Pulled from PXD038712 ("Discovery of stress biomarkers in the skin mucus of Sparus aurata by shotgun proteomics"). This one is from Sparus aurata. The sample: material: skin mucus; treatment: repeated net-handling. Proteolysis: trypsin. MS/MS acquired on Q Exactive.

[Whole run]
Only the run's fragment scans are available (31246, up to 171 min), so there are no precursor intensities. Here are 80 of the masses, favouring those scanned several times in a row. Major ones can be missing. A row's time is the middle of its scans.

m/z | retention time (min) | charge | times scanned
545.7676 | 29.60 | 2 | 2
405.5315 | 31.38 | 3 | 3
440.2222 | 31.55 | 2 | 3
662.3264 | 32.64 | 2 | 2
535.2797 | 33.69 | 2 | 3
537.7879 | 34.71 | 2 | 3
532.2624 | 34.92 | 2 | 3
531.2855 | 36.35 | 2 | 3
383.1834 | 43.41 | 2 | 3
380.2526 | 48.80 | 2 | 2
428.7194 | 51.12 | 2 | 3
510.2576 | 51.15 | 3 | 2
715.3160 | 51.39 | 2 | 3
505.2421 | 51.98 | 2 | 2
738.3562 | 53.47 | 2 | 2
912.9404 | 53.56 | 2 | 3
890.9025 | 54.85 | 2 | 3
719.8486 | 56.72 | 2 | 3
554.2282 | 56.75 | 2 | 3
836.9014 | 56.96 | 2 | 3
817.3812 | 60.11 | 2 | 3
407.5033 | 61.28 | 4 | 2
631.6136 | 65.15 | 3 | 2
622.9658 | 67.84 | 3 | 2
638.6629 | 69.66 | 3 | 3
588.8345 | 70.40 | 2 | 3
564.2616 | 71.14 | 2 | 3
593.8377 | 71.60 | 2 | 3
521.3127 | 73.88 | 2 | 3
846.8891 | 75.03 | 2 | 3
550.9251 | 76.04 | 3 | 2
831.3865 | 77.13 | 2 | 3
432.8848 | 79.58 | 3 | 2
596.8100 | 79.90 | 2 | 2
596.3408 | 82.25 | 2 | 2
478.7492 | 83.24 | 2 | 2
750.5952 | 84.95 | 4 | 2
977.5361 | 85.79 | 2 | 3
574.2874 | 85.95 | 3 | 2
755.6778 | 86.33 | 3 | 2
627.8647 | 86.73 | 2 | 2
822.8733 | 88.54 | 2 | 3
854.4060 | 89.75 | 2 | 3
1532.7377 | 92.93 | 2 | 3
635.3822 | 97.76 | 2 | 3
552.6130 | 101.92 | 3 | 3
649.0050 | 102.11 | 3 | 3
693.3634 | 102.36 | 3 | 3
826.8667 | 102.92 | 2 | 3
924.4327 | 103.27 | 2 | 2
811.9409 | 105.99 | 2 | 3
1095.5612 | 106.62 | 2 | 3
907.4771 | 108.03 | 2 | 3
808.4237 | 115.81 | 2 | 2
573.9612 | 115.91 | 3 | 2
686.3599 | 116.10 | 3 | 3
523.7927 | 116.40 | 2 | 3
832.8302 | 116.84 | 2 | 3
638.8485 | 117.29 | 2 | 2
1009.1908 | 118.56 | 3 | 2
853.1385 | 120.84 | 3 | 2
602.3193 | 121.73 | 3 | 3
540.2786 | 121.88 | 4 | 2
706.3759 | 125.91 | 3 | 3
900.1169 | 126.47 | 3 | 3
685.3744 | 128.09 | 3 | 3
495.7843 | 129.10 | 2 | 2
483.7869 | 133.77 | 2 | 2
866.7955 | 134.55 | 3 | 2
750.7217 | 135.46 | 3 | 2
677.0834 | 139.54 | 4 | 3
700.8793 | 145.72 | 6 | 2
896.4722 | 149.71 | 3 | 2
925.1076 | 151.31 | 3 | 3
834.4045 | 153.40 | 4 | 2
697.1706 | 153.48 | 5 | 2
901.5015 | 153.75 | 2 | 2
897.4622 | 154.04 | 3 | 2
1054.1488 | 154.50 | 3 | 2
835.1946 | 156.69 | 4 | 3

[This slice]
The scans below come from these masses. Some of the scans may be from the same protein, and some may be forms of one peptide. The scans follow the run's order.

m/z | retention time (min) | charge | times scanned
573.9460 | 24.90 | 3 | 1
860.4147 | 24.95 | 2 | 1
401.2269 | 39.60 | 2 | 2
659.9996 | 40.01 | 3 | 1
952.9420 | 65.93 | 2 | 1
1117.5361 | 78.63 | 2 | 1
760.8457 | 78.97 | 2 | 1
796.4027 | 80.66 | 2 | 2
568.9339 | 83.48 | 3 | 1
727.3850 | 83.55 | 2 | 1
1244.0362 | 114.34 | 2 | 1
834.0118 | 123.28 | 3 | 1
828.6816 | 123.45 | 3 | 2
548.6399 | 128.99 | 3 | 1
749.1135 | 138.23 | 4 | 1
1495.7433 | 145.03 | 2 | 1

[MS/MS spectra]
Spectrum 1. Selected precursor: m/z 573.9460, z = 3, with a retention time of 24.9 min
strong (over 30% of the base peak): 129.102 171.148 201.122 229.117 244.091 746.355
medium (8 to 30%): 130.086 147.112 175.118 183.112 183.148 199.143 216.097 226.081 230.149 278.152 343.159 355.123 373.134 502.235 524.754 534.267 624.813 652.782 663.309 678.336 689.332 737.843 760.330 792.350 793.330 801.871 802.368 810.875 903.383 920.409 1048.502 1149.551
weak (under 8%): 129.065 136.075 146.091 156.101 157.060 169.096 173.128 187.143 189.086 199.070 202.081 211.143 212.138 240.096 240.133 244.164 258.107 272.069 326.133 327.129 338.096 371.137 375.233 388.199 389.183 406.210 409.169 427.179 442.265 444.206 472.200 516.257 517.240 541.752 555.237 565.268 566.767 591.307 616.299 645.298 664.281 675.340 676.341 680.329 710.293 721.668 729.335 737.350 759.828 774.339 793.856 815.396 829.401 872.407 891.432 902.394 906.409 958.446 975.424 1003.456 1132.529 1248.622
Ion assignments: y(1)-H2O (129.10); y(1)-NH3 (130.09); y(1) (147.11); a(2) (201.12); TK-H2O internal (212.14); EN-CO internal (216.10); EN-H2O internal (226.08); b(2) (229.12); TK internal (230.15); QE-H2O internal (240.10); EN internal (244.09); QE internal (258.11); y(2) (278.15); b(3)-NH3 (326.13); b(3) (343.16); ENE-H2O internal (355.12); ENE internal (373.13); y(3)-H2O (388.20); y(3)-NH3 (389.18); y(3) (406.21); a(4) (444.21); b(4) (472.20); y(4)-H2O (516.26); y(4)-NH3 (517.24); y(8)++ (524.75); y(4) (534.27); y(9)-NH3++ (566.77); y(10)-NH3++ (616.30); y(10)++ (624.81); y(5)-H2O (645.30); y(5) (663.31); y(11)-H2O++ (680.33); y(11)++ (689.33); y(12)-H2O++ (737.35); y(12)-NH3++ (737.84); y(12)++ (746.36); y(6)-H2O (774.34); y(6) (792.35); y(13)-H2O++ (801.87); y(13)-NH3++ (802.37); y(13)++ (810.88); y(7)-H2O (902.39); y(7)-NH3 (903.38); y(7) (920.41); y(8) (1048.50); y(9)-NH3 (1132.53); y(9) (1149.55); y(10) (1248.62)
Best candidate: VENEVTKQEEQQMK
Match probability: 99%
From: Crystallin beta-gamma domain containing 1a (crybg1a, A0A671W128)

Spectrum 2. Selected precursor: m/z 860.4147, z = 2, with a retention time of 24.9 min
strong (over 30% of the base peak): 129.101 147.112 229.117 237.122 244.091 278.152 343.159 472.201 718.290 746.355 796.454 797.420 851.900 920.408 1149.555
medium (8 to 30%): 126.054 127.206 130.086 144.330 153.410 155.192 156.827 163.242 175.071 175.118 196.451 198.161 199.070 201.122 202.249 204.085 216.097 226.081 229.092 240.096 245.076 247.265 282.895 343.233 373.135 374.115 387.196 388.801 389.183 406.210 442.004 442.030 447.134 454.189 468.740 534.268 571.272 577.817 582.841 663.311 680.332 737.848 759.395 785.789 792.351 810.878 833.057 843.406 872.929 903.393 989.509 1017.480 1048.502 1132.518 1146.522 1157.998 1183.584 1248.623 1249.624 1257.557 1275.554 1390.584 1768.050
Same neutral mass as scan 1, in a different charge state and at about the same time. Recurring here: that scan's y(5), y(6), y(7), y(8), y(9), y(10), y(12)++ and y(13)++.
Ion assignments: y(1)-H2O (129.10); y(1)-NH3 (130.09); y(1) (147.11); a(2) (201.12); EN-CO internal (216.10); EN-H2O internal (226.08); b(2) (229.12); EN internal (244.09); y(2) (278.15); b(3) (343.16); ENE internal (373.14); y(3)-NH3 (389.18); y(3) (406.21); b(4)-H2O (454.19); b(4) (472.20); y(4) (534.27); b(5) (571.27); y(5) (663.31); y(11)-H2O++ (680.33); y(12)-NH3++ (737.85); y(12)++ (746.36); y(6) (792.35); y(13)++ (810.88); precursor-NH3++ (851.90); y(7) (920.41); y(8) (1048.50); y(9)-NH3 (1132.52); y(9) (1149.56); y(10) (1248.62); y(10) 13C (1249.62)
Best candidate: VENEVTKQEEQQMK
Match probability: 99%
From: Crystallin beta-gamma domain containing 1a (crybg1a, A0A671W128)

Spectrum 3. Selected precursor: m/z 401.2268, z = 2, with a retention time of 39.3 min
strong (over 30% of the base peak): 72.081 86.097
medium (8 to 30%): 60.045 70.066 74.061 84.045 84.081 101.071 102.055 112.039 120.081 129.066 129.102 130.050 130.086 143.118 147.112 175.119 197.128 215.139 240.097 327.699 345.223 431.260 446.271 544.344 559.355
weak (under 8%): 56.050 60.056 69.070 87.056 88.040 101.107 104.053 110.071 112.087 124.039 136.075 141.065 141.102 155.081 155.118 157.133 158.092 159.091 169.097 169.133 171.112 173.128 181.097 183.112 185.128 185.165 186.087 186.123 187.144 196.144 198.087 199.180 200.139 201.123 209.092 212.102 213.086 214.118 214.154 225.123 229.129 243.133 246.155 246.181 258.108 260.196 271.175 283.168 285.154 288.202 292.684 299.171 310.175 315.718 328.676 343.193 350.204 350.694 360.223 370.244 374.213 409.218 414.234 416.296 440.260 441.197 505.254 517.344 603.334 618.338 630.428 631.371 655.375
Ion assignments: imm S (60.05); imm V (72.08); imm Q-NH3 (84.05); imm K-NH3 (84.08); imm L/I (86.10); imm N (87.06); imm Q (101.07); imm K (101.11); a(1) (102.06); y(1)-H2O (129.10); b(1) (130.05); y(1)-NH3 (130.09); y(1) (147.11); b(2)-H2O (240.10); y(2) (246.18); b(2) (258.11); ANV internal (285.15); IAN internal (299.17); a(3) (343.19); y(3) (360.22); y(4)-NH3 (414.23); y(4) (431.26); y(5) (544.34); y(6)-NH3 (655.38)
Best candidate: (+42.01)-SQIANVK
Match probability: 99%
From: Uncharacterized protein (A0A671VBW7)

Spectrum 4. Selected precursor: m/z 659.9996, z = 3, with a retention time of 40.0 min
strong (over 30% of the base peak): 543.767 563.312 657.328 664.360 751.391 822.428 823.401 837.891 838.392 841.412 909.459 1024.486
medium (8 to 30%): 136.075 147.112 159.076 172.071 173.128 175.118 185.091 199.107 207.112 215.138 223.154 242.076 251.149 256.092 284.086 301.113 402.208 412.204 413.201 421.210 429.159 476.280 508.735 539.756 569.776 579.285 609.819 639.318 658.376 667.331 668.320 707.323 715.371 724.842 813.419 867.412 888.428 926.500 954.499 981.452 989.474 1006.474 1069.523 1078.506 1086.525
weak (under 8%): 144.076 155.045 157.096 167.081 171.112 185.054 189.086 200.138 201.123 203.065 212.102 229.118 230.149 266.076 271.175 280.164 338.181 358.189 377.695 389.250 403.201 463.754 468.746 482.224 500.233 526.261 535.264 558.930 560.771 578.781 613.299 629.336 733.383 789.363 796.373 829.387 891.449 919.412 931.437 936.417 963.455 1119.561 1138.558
Ion assignments: PS-CO internal (157.10); b(2) (159.08); PS-H2O internal (167.08); TP-CO internal (171.11); SI-CO internal (173.13); y(1) (175.12); DS-H2O internal (185.05); PS internal (185.09); ST internal (189.09); TP internal (199.11); SI internal (201.12); DS internal (203.07); TL internal (215.14); ID internal (229.12); y(2)-NH3 (271.18); b(8)++ (377.70); y(3) (389.25); b(4) (402.21); y(8)-NH3++ (403.20); b(9)-H2O++ (412.20); PSID internal (413.20); b(9)++ (421.21); b(10)-H2O++ (468.75); y(4) (476.28); PSIDS internal (500.23); b(11)-H2O++ (526.26); b(11)++ (535.26); y(11)-NH3++ (560.77); y(5) (563.31); b(12)-H2O++ (569.78); b(12)++ (578.78); a(7) (629.34); b(7)-H2O (639.32); b(7) (657.33); y(6) (664.36); y(7)-H2O (733.38); y(7) (751.39); a(9) (813.42); y(8) (822.43); b(9)-H2O (823.40); b(9) (841.41); y(9)-H2O (891.45); y(9) (909.46); a(10) (926.50); b(10) (954.50); y(10)-H2O (1006.47); y(10) (1024.49); b(11) (1069.52); y(11)-H2O (1119.56)
Best candidate: TGSRPGTPSIDSASTSSTLR
Match probability: 99%
From: Transcription initiation factor IIF subunit alpha (GTF2F1, A0A671UUG0)
Another precursor seems to contribute: YAPTDDPSVVEK [z=2] - y(1) (147.11); y(6) (658.38); y(8) (888.43); y(9) (989.47); y(10) (1086.53)

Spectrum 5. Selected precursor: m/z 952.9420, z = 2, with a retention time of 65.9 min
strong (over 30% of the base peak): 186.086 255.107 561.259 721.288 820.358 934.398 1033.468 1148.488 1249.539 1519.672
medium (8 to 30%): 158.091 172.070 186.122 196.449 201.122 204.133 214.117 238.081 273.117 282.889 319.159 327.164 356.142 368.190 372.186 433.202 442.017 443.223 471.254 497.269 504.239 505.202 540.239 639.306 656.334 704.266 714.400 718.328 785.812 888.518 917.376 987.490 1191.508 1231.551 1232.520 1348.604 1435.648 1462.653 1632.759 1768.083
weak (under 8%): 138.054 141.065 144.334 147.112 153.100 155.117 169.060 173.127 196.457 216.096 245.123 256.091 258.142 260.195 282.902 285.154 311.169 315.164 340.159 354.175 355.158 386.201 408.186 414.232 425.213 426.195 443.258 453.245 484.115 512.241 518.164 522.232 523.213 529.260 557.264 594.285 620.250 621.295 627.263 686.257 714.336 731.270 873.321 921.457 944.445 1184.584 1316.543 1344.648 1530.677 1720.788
Ion assignments: y(1) (147.11); a(2) (158.09); b(2)-NH3 (169.06); GN internal (172.07); SL-CO internal (173.13); b(2) (186.09); y(2)-H2O (186.12); SL internal (201.12); y(2) (204.13); NV internal (214.12); a(3) (245.12); b(3)-H2O (255.11); b(3)-NH3 (256.09); SLG internal (258.14); b(3) (273.12); LGN internal (285.15); NVT internal (315.16); y(3) (319.16); b(4)-H2O (368.19); SLGN internal (372.19); b(4) (386.20); b(5)-H2O (425.21); b(5)-NH3 (426.20); y(4) (433.20); b(5) (443.22); y(5) (504.24); b(6)-NH3 (540.24); b(6) (557.26); y(6) (561.26); b(7)-NH3 (639.31); b(7) (656.33); y(7)-NH3 (704.27); y(7) (721.29); y(8) (820.36); y(9)-NH3 (917.38); y(9) (934.40); y(10) (1033.47); y(11) (1148.49); b(12) (1184.58); y(12)-NH3 (1232.52); y(12) (1249.54); y(13) (1348.60); y(14) (1462.65); y(15) (1519.67); y(16) (1632.76)
Best candidate: NASLGNVTDVNVC(+57.02)GANDGK
Match probability: 99%
From: a variant or close relative of Uncharacterized protein (A0A671VBW7)

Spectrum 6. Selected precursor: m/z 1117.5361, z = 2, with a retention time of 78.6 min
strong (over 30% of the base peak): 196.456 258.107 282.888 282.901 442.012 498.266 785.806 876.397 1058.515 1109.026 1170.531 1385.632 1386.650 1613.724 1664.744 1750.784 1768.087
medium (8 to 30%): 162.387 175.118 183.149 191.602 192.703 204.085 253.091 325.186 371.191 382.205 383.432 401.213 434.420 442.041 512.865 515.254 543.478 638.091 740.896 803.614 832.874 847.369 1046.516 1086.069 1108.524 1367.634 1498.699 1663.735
Ion assignments: y(1) (175.12); b(2) (258.11); PNI internal (325.19); b(3) (371.19); y(3) (401.21); y(4) (515.25); b(9)-H2O (1046.52); precursor-H2O++ (1108.52); precursor-NH3++ (1109.03); y(10) (1170.53); y(12) (1385.63); y(13) (1498.70); y(14) (1613.72); y(15) (1750.78)
Best candidate: EQIIHDLSQPNISEDNPER
Match probability: 99%
From: UDP-glucose 6-dehydrogenase (UGDH, A0A671TG35)

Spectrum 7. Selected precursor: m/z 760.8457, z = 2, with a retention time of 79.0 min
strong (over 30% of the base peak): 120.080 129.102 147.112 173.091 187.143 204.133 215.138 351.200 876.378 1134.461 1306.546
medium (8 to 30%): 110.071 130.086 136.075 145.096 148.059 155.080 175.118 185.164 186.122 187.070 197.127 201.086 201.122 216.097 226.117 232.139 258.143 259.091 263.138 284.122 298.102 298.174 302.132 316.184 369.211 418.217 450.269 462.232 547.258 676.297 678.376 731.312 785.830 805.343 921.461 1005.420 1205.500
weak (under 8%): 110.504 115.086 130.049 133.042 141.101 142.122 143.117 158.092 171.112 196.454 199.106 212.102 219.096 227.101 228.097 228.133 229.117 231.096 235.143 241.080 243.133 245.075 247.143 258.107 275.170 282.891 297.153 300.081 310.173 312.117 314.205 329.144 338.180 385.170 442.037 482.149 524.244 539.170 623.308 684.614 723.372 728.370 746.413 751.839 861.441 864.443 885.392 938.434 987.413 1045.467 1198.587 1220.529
Ion assignments: y(1)-NH3 (158.09); y(1) (175.12); a(2) (187.14); b(2)-H2O (197.13); b(2) (215.14); y(2) (232.14); TAE-H2O internal (284.12); b(3)-H2O (298.17); TAE internal (302.13); b(3) (316.18); b(4)-H2O (369.21); y(3) (418.22); y(4) (547.26); y(5) (676.30); precursor-H2O++ (751.84); y(6) (805.34); y(7) (876.38); y(8)-H2O (987.41); y(8) (1005.42); y(9) (1134.46); y(10) (1205.50); y(11) (1306.55)
Best candidate: TLTAEEAEEEWGR
Match probability: 99%
From: Transcription initiation factor IIF subunit alpha (GTF2F1, A0A671UUG0)

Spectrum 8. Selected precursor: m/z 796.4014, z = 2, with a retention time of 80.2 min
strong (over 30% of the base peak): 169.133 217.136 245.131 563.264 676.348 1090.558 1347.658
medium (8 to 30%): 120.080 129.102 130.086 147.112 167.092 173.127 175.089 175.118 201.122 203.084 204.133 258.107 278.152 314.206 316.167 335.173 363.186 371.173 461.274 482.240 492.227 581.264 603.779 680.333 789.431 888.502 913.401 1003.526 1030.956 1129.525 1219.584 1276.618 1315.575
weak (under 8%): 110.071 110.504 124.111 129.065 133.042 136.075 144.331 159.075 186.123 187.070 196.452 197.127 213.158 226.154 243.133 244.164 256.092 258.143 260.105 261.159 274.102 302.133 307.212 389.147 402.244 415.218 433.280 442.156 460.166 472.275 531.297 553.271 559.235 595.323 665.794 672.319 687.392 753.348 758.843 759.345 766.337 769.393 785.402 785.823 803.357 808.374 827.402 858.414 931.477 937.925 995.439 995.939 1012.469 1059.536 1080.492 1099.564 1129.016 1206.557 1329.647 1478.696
Ion assignments: AG internal (129.07); y(1)-H2O (129.10); y(1)-NH3 (130.09); y(1) (147.11); GE-CO internal (159.08); MA-CO internal (175.09); GE internal (187.07); MA internal (203.08); VI internal (213.16); a(2) (217.14); b(2) (245.13); GES-H2O internal (256.09); AGE internal (258.11); y(2)-H2O (258.14); MAG internal (260.11); GES internal (274.10); SDV internal (302.13); b(3) (316.17); y(3) (363.19); MAGE internal (389.15); SDVI internal (415.22); y(4) (492.23); y(5) (563.26); y(6) (676.35); y(7) (789.43); b(8) (803.36); y(8) (888.50); y(9) (1003.53); y(10) (1090.56); y(12) (1276.62); y(13)-H2O (1329.65); y(13) (1347.66); y(14) (1478.70)
Best candidate: IMAGESDVIIAESEK
Match probability: 99%
From: Protein transport protein Sec31A (SEC31A, A0A671WPR0)

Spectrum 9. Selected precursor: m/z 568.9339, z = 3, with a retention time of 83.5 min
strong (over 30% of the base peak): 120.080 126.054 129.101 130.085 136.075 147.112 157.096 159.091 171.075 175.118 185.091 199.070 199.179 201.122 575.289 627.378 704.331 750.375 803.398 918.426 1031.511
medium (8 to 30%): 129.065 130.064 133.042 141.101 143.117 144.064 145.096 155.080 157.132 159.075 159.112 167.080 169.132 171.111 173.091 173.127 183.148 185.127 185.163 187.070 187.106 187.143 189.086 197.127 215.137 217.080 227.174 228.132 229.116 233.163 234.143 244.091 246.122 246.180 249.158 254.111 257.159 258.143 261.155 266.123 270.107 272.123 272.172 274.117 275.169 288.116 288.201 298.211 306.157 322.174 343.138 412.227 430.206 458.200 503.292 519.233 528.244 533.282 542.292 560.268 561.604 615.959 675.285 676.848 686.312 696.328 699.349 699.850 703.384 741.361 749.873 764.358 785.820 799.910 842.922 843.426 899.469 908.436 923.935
Ion assignments: y(1)-H2O (129.10); y(1)-NH3 (130.09); imm Y (136.08); y(1) (147.11); imm W (159.09); a(2) (189.09); b(2)-H2O (199.07); b(2) (217.08); SPS-H2O internal (254.11); y(2)-H2O (257.16); y(2)-NH3 (258.14); SPS internal (272.12); y(2) (275.17); y(3) (412.23); PSSW internal (458.20); y(4) (575.29); PSSWLD internal (686.31); y(11)++ (696.33); y(5) (704.33); y(6) (803.40); y(7) (918.43); y(8) (1031.51)
Best candidate: ESPSSWLDVEYHQK
Match probability: 99%
From: Crystallin beta-gamma domain containing 1a (crybg1a, A0A671W128)

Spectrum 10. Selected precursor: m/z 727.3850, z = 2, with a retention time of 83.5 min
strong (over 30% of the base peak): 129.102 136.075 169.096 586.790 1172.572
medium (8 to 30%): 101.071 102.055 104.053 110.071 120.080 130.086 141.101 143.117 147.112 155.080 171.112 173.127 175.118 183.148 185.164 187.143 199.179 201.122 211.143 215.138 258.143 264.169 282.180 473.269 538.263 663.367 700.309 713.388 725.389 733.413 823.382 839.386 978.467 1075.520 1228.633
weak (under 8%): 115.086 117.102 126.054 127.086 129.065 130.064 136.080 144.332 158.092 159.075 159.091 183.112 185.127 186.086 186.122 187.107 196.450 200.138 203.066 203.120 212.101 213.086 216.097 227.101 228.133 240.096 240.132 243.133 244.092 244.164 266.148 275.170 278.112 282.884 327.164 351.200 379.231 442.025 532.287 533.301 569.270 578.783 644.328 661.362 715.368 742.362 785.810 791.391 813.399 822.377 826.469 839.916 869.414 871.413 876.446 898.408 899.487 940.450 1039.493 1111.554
Ion assignments: imm Q (101.07); imm M (104.05); y(1)-H2O (129.10); y(1)-NH3 (130.09); a(2) (141.10); y(1) (147.11); b(2) (169.10); y(2)-NH3 (258.14); b(3)-H2O (264.17); y(2) (275.17); b(3) (282.18); PTQ internal (327.16); PPGV internal (351.20); b(4) (379.23); y(4) (473.27); b(6) (533.30); y(10)++ (538.26); PPGVSM internal (569.27); y(11)++ (586.79); y(7) (822.38); y(9) (978.47); y(10) (1075.52); y(11) (1172.57)
Best candidate: APLPPGVSMMPTQK
Match probability: 90%
From: Splicing factor 3b, subunit 2 (SF3B2, A0A671VAC5)

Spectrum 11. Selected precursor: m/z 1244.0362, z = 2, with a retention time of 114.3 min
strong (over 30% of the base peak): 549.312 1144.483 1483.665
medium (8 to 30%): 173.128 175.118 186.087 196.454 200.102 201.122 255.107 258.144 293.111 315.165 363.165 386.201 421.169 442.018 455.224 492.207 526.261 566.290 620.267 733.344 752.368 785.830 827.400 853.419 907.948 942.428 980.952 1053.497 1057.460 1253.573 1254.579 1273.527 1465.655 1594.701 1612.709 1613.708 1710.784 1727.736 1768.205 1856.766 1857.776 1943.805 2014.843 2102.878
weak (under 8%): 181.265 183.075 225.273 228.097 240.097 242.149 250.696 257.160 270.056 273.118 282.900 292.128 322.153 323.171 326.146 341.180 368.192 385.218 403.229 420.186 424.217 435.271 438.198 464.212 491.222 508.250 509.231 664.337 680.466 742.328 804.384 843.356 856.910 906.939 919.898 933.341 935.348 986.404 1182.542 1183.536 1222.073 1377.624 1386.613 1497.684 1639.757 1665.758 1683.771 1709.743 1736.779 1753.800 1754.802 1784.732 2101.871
Ion assignments: a(2) (173.13); y(1) (175.12); NA internal (186.09); b(2) (201.12); NAS-H2O internal (255.11); NAS internal (273.12); b(3) (315.17); b(4)-H2O (368.19); b(4) (386.20); y(3) (435.27); b(5)-H2O (455.22); b(6)-H2O (526.26); y(4) (549.31); y(5) (664.34); y(12)++ (742.33); y(6) (827.40); y(7) (942.43); b(10)-H2O (986.40); y(8) (1057.46); y(9) (1144.48); y(10) (1273.53); y(11) (1386.61); y(12)-H2O (1465.66); y(12) (1483.67); y(13)-H2O (1594.70); y(13) (1612.71); y(13) 13C (1613.71); y(14) (1727.74); y(15) (1856.77); y(15) 13C (1857.78); y(16) (1943.81); y(17) (2014.84); y(18) (2101.87); y(18) 13C (2102.88)
Best candidate: SLNASASEDEPLESDDYDNFIR
Match probability: 90%
From: Crystallin beta-gamma domain containing 1a (crybg1a, A0A671W128)

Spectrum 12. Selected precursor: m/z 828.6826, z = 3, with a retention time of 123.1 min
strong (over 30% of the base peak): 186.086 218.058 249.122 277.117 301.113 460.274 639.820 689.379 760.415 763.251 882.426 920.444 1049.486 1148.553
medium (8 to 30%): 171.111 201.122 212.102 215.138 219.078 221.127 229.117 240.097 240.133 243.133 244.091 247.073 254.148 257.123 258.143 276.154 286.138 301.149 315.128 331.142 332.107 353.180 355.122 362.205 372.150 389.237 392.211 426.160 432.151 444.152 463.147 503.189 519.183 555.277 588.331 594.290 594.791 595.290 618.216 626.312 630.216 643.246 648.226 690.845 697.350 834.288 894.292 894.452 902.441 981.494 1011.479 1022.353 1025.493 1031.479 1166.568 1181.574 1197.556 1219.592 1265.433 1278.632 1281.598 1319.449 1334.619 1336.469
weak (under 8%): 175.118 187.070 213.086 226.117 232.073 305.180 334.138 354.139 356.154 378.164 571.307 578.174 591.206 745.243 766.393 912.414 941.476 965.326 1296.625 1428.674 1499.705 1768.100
Ion assignments: AV internal (171.11); b(2) (186.09); AD internal (187.07); VE-CO internal (201.12); LE-CO internal (215.14); MS internal (219.08); VE internal (229.12); C(+57.02)A internal (232.07); LE internal (243.13); QD internal (244.09); DM internal (247.07); QQ internal (257.12); y(2)-H2O (258.14); y(2) (276.15); DAV internal (286.14); b(3) (301.11); ATQ internal (301.15); QDA internal (315.13); SED internal (332.11); QQD internal (372.15); y(3) (389.24); b(4) (432.15); y(4) (460.27); DMSE internal (463.15); DMQQ internal (503.19); b(5) (519.18); y(5)-NH3 (571.31); y(5) (588.33); b(6)-H2O (630.22); b(6) (648.23); y(6) (689.38); b(7)-H2O (745.24); y(7) (760.42); b(7) (763.25); b(8) (894.29); y(8)-H2O (902.44); y(8) (920.44); b(9) (1022.35); y(9)-H2O (1031.48); y(9) (1049.49); y(10) (1148.55); y(11) (1219.59); b(11) (1265.43); b(12)-NH3 (1319.45); y(12) (1334.62); b(12) (1336.47)
Best candidate: NADMSEDMQQDAVEC(+57.02)ATQALEK
Match probability: 99%
From: Dynein light chain (dynll1, A0A671YLY3)

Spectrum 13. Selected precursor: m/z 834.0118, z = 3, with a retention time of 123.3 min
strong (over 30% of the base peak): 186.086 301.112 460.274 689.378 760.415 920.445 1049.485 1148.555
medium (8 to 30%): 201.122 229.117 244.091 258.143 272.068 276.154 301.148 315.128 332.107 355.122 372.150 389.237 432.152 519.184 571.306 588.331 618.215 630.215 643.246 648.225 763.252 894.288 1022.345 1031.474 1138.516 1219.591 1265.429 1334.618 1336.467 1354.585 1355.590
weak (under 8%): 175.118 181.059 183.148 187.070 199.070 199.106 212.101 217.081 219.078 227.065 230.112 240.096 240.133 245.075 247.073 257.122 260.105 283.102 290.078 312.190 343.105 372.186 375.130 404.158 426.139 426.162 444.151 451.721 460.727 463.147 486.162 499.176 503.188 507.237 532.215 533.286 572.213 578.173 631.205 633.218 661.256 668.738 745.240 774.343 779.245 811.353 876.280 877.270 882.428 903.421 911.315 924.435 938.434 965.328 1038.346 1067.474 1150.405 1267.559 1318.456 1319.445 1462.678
Compared with scan 12, this peptide measures about 15.99 Da heavier. The peaks in common include that scan's y(5), y(6), y(7), y(8), y(9), y(10), y(11) and y(12). Moved by the same mass: scan 12's b(9) to 1038.35.
Ion assignments: b(2) (186.09); AD internal (187.07); SE-H2O internal (199.07); VE-CO internal (201.12); TQ-H2O internal (212.10); SE internal (217.08); MS internal (219.08); ED-H2O internal (227.07); VE internal (229.12); TQ internal (230.11); QD internal (244.09); ED internal (245.08); DM internal (247.07); QQ internal (257.12); y(2)-H2O (258.14); EC(+57.02)-H2O internal (272.07); y(2) (276.15); b(3)-H2O (283.10); EC(+57.02) internal (290.08); b(3) (301.11); ATQ internal (301.15); QDA internal (315.13); SED internal (332.11); QQD internal (372.15); ATQA internal (372.19); y(3) (389.24); a(4) (404.16); b(4) (432.15); y(8)-H2O++ (451.72); y(4) (460.27); y(8)++ (460.73); DMSE internal (463.15); b(5) (519.18); y(5)-NH3 (571.31); y(5) (588.33); b(6)-H2O (630.22); b(6)-NH3 (631.21); b(6) (648.23); y(6) (689.38); b(7)-H2O (745.24); y(7) (760.42); b(7) (763.25); y(8)-NH3 (903.42); y(8) (920.45); y(9)-H2O (1031.47); b(9) (1038.35); y(9) (1049.49); y(10) (1148.56); y(11) (1219.59); y(12) (1334.62); y(13) (1462.68)
Best candidate: NADMSEDM(+15.99)QQDAVEC(+57.02)ATQALEK
Match probability: 99%
From: Dynein light chain (dynll1, A0A671YLY3)

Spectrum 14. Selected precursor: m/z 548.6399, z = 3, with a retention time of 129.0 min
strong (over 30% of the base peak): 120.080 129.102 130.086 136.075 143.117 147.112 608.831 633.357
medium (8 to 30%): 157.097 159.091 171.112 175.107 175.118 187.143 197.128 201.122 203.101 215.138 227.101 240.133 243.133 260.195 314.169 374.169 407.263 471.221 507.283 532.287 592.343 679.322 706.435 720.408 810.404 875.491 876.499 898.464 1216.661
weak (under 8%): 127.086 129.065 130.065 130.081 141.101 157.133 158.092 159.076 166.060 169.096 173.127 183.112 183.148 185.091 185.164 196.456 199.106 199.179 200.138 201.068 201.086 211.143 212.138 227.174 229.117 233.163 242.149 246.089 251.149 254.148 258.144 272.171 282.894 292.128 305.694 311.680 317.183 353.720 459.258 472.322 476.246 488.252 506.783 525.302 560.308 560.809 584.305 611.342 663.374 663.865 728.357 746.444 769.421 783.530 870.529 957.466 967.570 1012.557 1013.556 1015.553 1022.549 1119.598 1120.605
Ion assignments: imm F (120.08); y(1)-H2O (129.10); y(1)-NH3 (130.09); a(2) (143.12); y(1) (147.11); b(2) (171.11); LP-CO internal (183.15); PE-CO internal (199.11); LP internal (211.14); IE-CO internal (215.14); PE internal (227.10); EK-H2O internal (240.13); IE internal (243.13); b(5)-H2O++ (254.15); EK internal (258.14); y(2) (260.20); b(6)++ (311.68); y(5)++ (317.18); PFE internal (374.17); y(3) (407.26); PPFE internal (471.22); b(5) (525.30); y(9)++ (560.31); PPFEL internal (584.31); y(10)++ (608.83); y(5) (633.36); y(6) (746.44); b(7) (769.42); y(7) (875.49); y(7) 13C (876.50); b(8) (898.46); y(8) (1022.55); y(9) (1119.60); y(9) 13C (1120.61); y(10) (1216.66)
Best candidate: GIEKPPFELPEFIK
Match probability: 99%
From: Splicing factor 3b, subunit 2 (SF3B2, A0A671VAC5)

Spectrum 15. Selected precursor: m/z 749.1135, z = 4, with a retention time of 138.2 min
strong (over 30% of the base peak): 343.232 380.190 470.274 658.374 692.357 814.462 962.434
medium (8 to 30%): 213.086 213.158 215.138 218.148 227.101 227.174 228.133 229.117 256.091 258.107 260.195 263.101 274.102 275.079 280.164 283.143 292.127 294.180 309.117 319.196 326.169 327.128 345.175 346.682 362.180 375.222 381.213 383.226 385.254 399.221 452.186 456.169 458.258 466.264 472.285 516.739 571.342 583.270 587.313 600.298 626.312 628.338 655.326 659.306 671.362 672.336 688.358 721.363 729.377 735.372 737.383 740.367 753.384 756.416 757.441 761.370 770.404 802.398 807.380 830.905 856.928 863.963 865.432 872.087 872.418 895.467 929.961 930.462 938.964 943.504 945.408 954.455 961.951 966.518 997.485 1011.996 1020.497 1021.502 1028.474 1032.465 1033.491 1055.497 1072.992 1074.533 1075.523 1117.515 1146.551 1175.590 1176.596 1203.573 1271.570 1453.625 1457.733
Ion assignments: a(2) (215.14); y(2) (218.15); y(3) (319.20); y(6)++ (346.68); b(3)-H2O (362.18); b(3) (380.19); y(4) (466.26); PPFK internal (470.27); b(17)+++ (626.31); y(6) (692.36); b(6) (721.36); y(7) (807.38); b(16)++ (865.43); y(23)+++ (872.09); y(23)+++ 13C (872.42); b(17)-H2O++ (929.96); b(17)-H2O++ 13C (930.46); b(17)++ (938.96); y(8) (954.46); b(18)++ (1020.50); y(19)++ (1072.99); y(9) (1117.52)
Best candidate: ELHPPFKPAAGRPDDTFYFDPEFTAK
Match probability: 90%
From: Ribosomal protein S6 kinase (RPS6KA3, A0A671X2C1)
Another precursor seems to contribute: GTDVNIAVPTVTMEGVSIDPVK [z=3] - b(3) (274.10); y(3) (343.23); y(4) (458.26); y(5) (571.34); b(6) (600.30); y(6) (658.37); y(7) (757.44); b(8) (770.40); y(8) (814.46); y(9) (943.50); y(11) (1175.59)

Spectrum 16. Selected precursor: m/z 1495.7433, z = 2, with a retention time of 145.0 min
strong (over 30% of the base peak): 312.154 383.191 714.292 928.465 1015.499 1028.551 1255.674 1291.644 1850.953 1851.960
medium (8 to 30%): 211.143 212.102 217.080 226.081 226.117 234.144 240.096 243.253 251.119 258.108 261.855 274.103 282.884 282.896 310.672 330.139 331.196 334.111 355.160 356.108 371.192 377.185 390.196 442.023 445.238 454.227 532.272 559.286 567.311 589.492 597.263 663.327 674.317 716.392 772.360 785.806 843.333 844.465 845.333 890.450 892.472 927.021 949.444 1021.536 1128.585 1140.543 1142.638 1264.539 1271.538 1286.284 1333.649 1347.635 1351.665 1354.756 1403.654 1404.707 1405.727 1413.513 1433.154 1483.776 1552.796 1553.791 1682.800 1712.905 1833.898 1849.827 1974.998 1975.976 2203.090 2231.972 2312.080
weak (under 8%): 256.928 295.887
Ion assignments: y(2) (234.14); DAS internal (274.10); PVD internal (312.15); y(3) (331.20); PVDA internal (383.19); y(4) (445.24); y(5) (532.27); y(7) (716.39); y(9) (928.47); y(10) (1015.50); y(11) (1128.59); b(11) (1140.54); y(12) (1291.64); y(17)-NH3 (1833.90); y(17) (1850.95); y(17) 13C (1851.96); b(18) (1975.98)
Best candidate: AILPVDASEDEPTTFIYLSPDALSNPSK
Match probability: 90%
From: ARB2 cotranscriptional regulator A (ARB2A, A0A671Y316)

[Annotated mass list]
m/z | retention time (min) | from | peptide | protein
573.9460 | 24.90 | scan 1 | VENEVTKQEEQQMK | crybg1a
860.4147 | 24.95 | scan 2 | VENEVTKQEEQQMK | crybg1a
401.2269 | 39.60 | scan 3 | (+42.01)-SQIANVK | Uncharacterized protein (A0A671VBW7)
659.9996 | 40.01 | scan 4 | TGSRPGTPSIDSASTSSTLR | GTF2F1
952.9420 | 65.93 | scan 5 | NASLGNVTDVNVC(+57.02)GANDGK | a variant or close relative of Uncharacterized protein (A0A671VBW7)
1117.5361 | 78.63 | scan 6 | EQIIHDLSQPNISEDNPER | UGDH
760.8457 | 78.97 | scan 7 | TLTAEEAEEEWGR | GTF2F1
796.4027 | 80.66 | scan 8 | IMAGESDVIIAESEK | SEC31A
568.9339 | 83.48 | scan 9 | ESPSSWLDVEYHQK | crybg1a
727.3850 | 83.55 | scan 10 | APLPPGVSMMPTQK | SF3B2
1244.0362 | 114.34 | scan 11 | SLNASASEDEPLESDDYDNFIR | crybg1a
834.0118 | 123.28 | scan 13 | NADMSEDM(+15.99)QQDAVEC(+57.02)ATQALEK | dynll1
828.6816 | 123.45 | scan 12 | NADMSEDMQQDAVEC(+57.02)ATQALEK | dynll1
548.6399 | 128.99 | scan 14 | GIEKPPFELPEFIK | SF3B2
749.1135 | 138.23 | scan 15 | ELHPPFKPAAGRPDDTFYFDPEFTAK | RPS6KA3
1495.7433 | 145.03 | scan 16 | AILPVDASEDEPTTFIYLSPDALSNPSK | ARB2A

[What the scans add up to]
- Scans 1, 2, 9 and 11: 3 peptides of Crystallin beta-gamma domain containing 1a (crybg1a, A0A671W128). These scans cover residues 370-383, 1634-1647 and 1655-1676 of its 2667 residues.
- Scans 3 and 5: 2 peptides of Uncharacterized protein (A0A671VBW7) or of its close relatives.
- Scans 4 and 7: 2 peptides of Transcription initiation factor IIF subunit alpha (GTF2F1, A0A671UUG0). These scans cover residues 154-166 and 390-409 of its 531 residues.
- Scans 10 and 14: 2 peptides of Splicing factor 3b, subunit 2 (SF3B2, A0A671VAC5). These scans cover residues 205-218 and 502-515 of its 883 residues.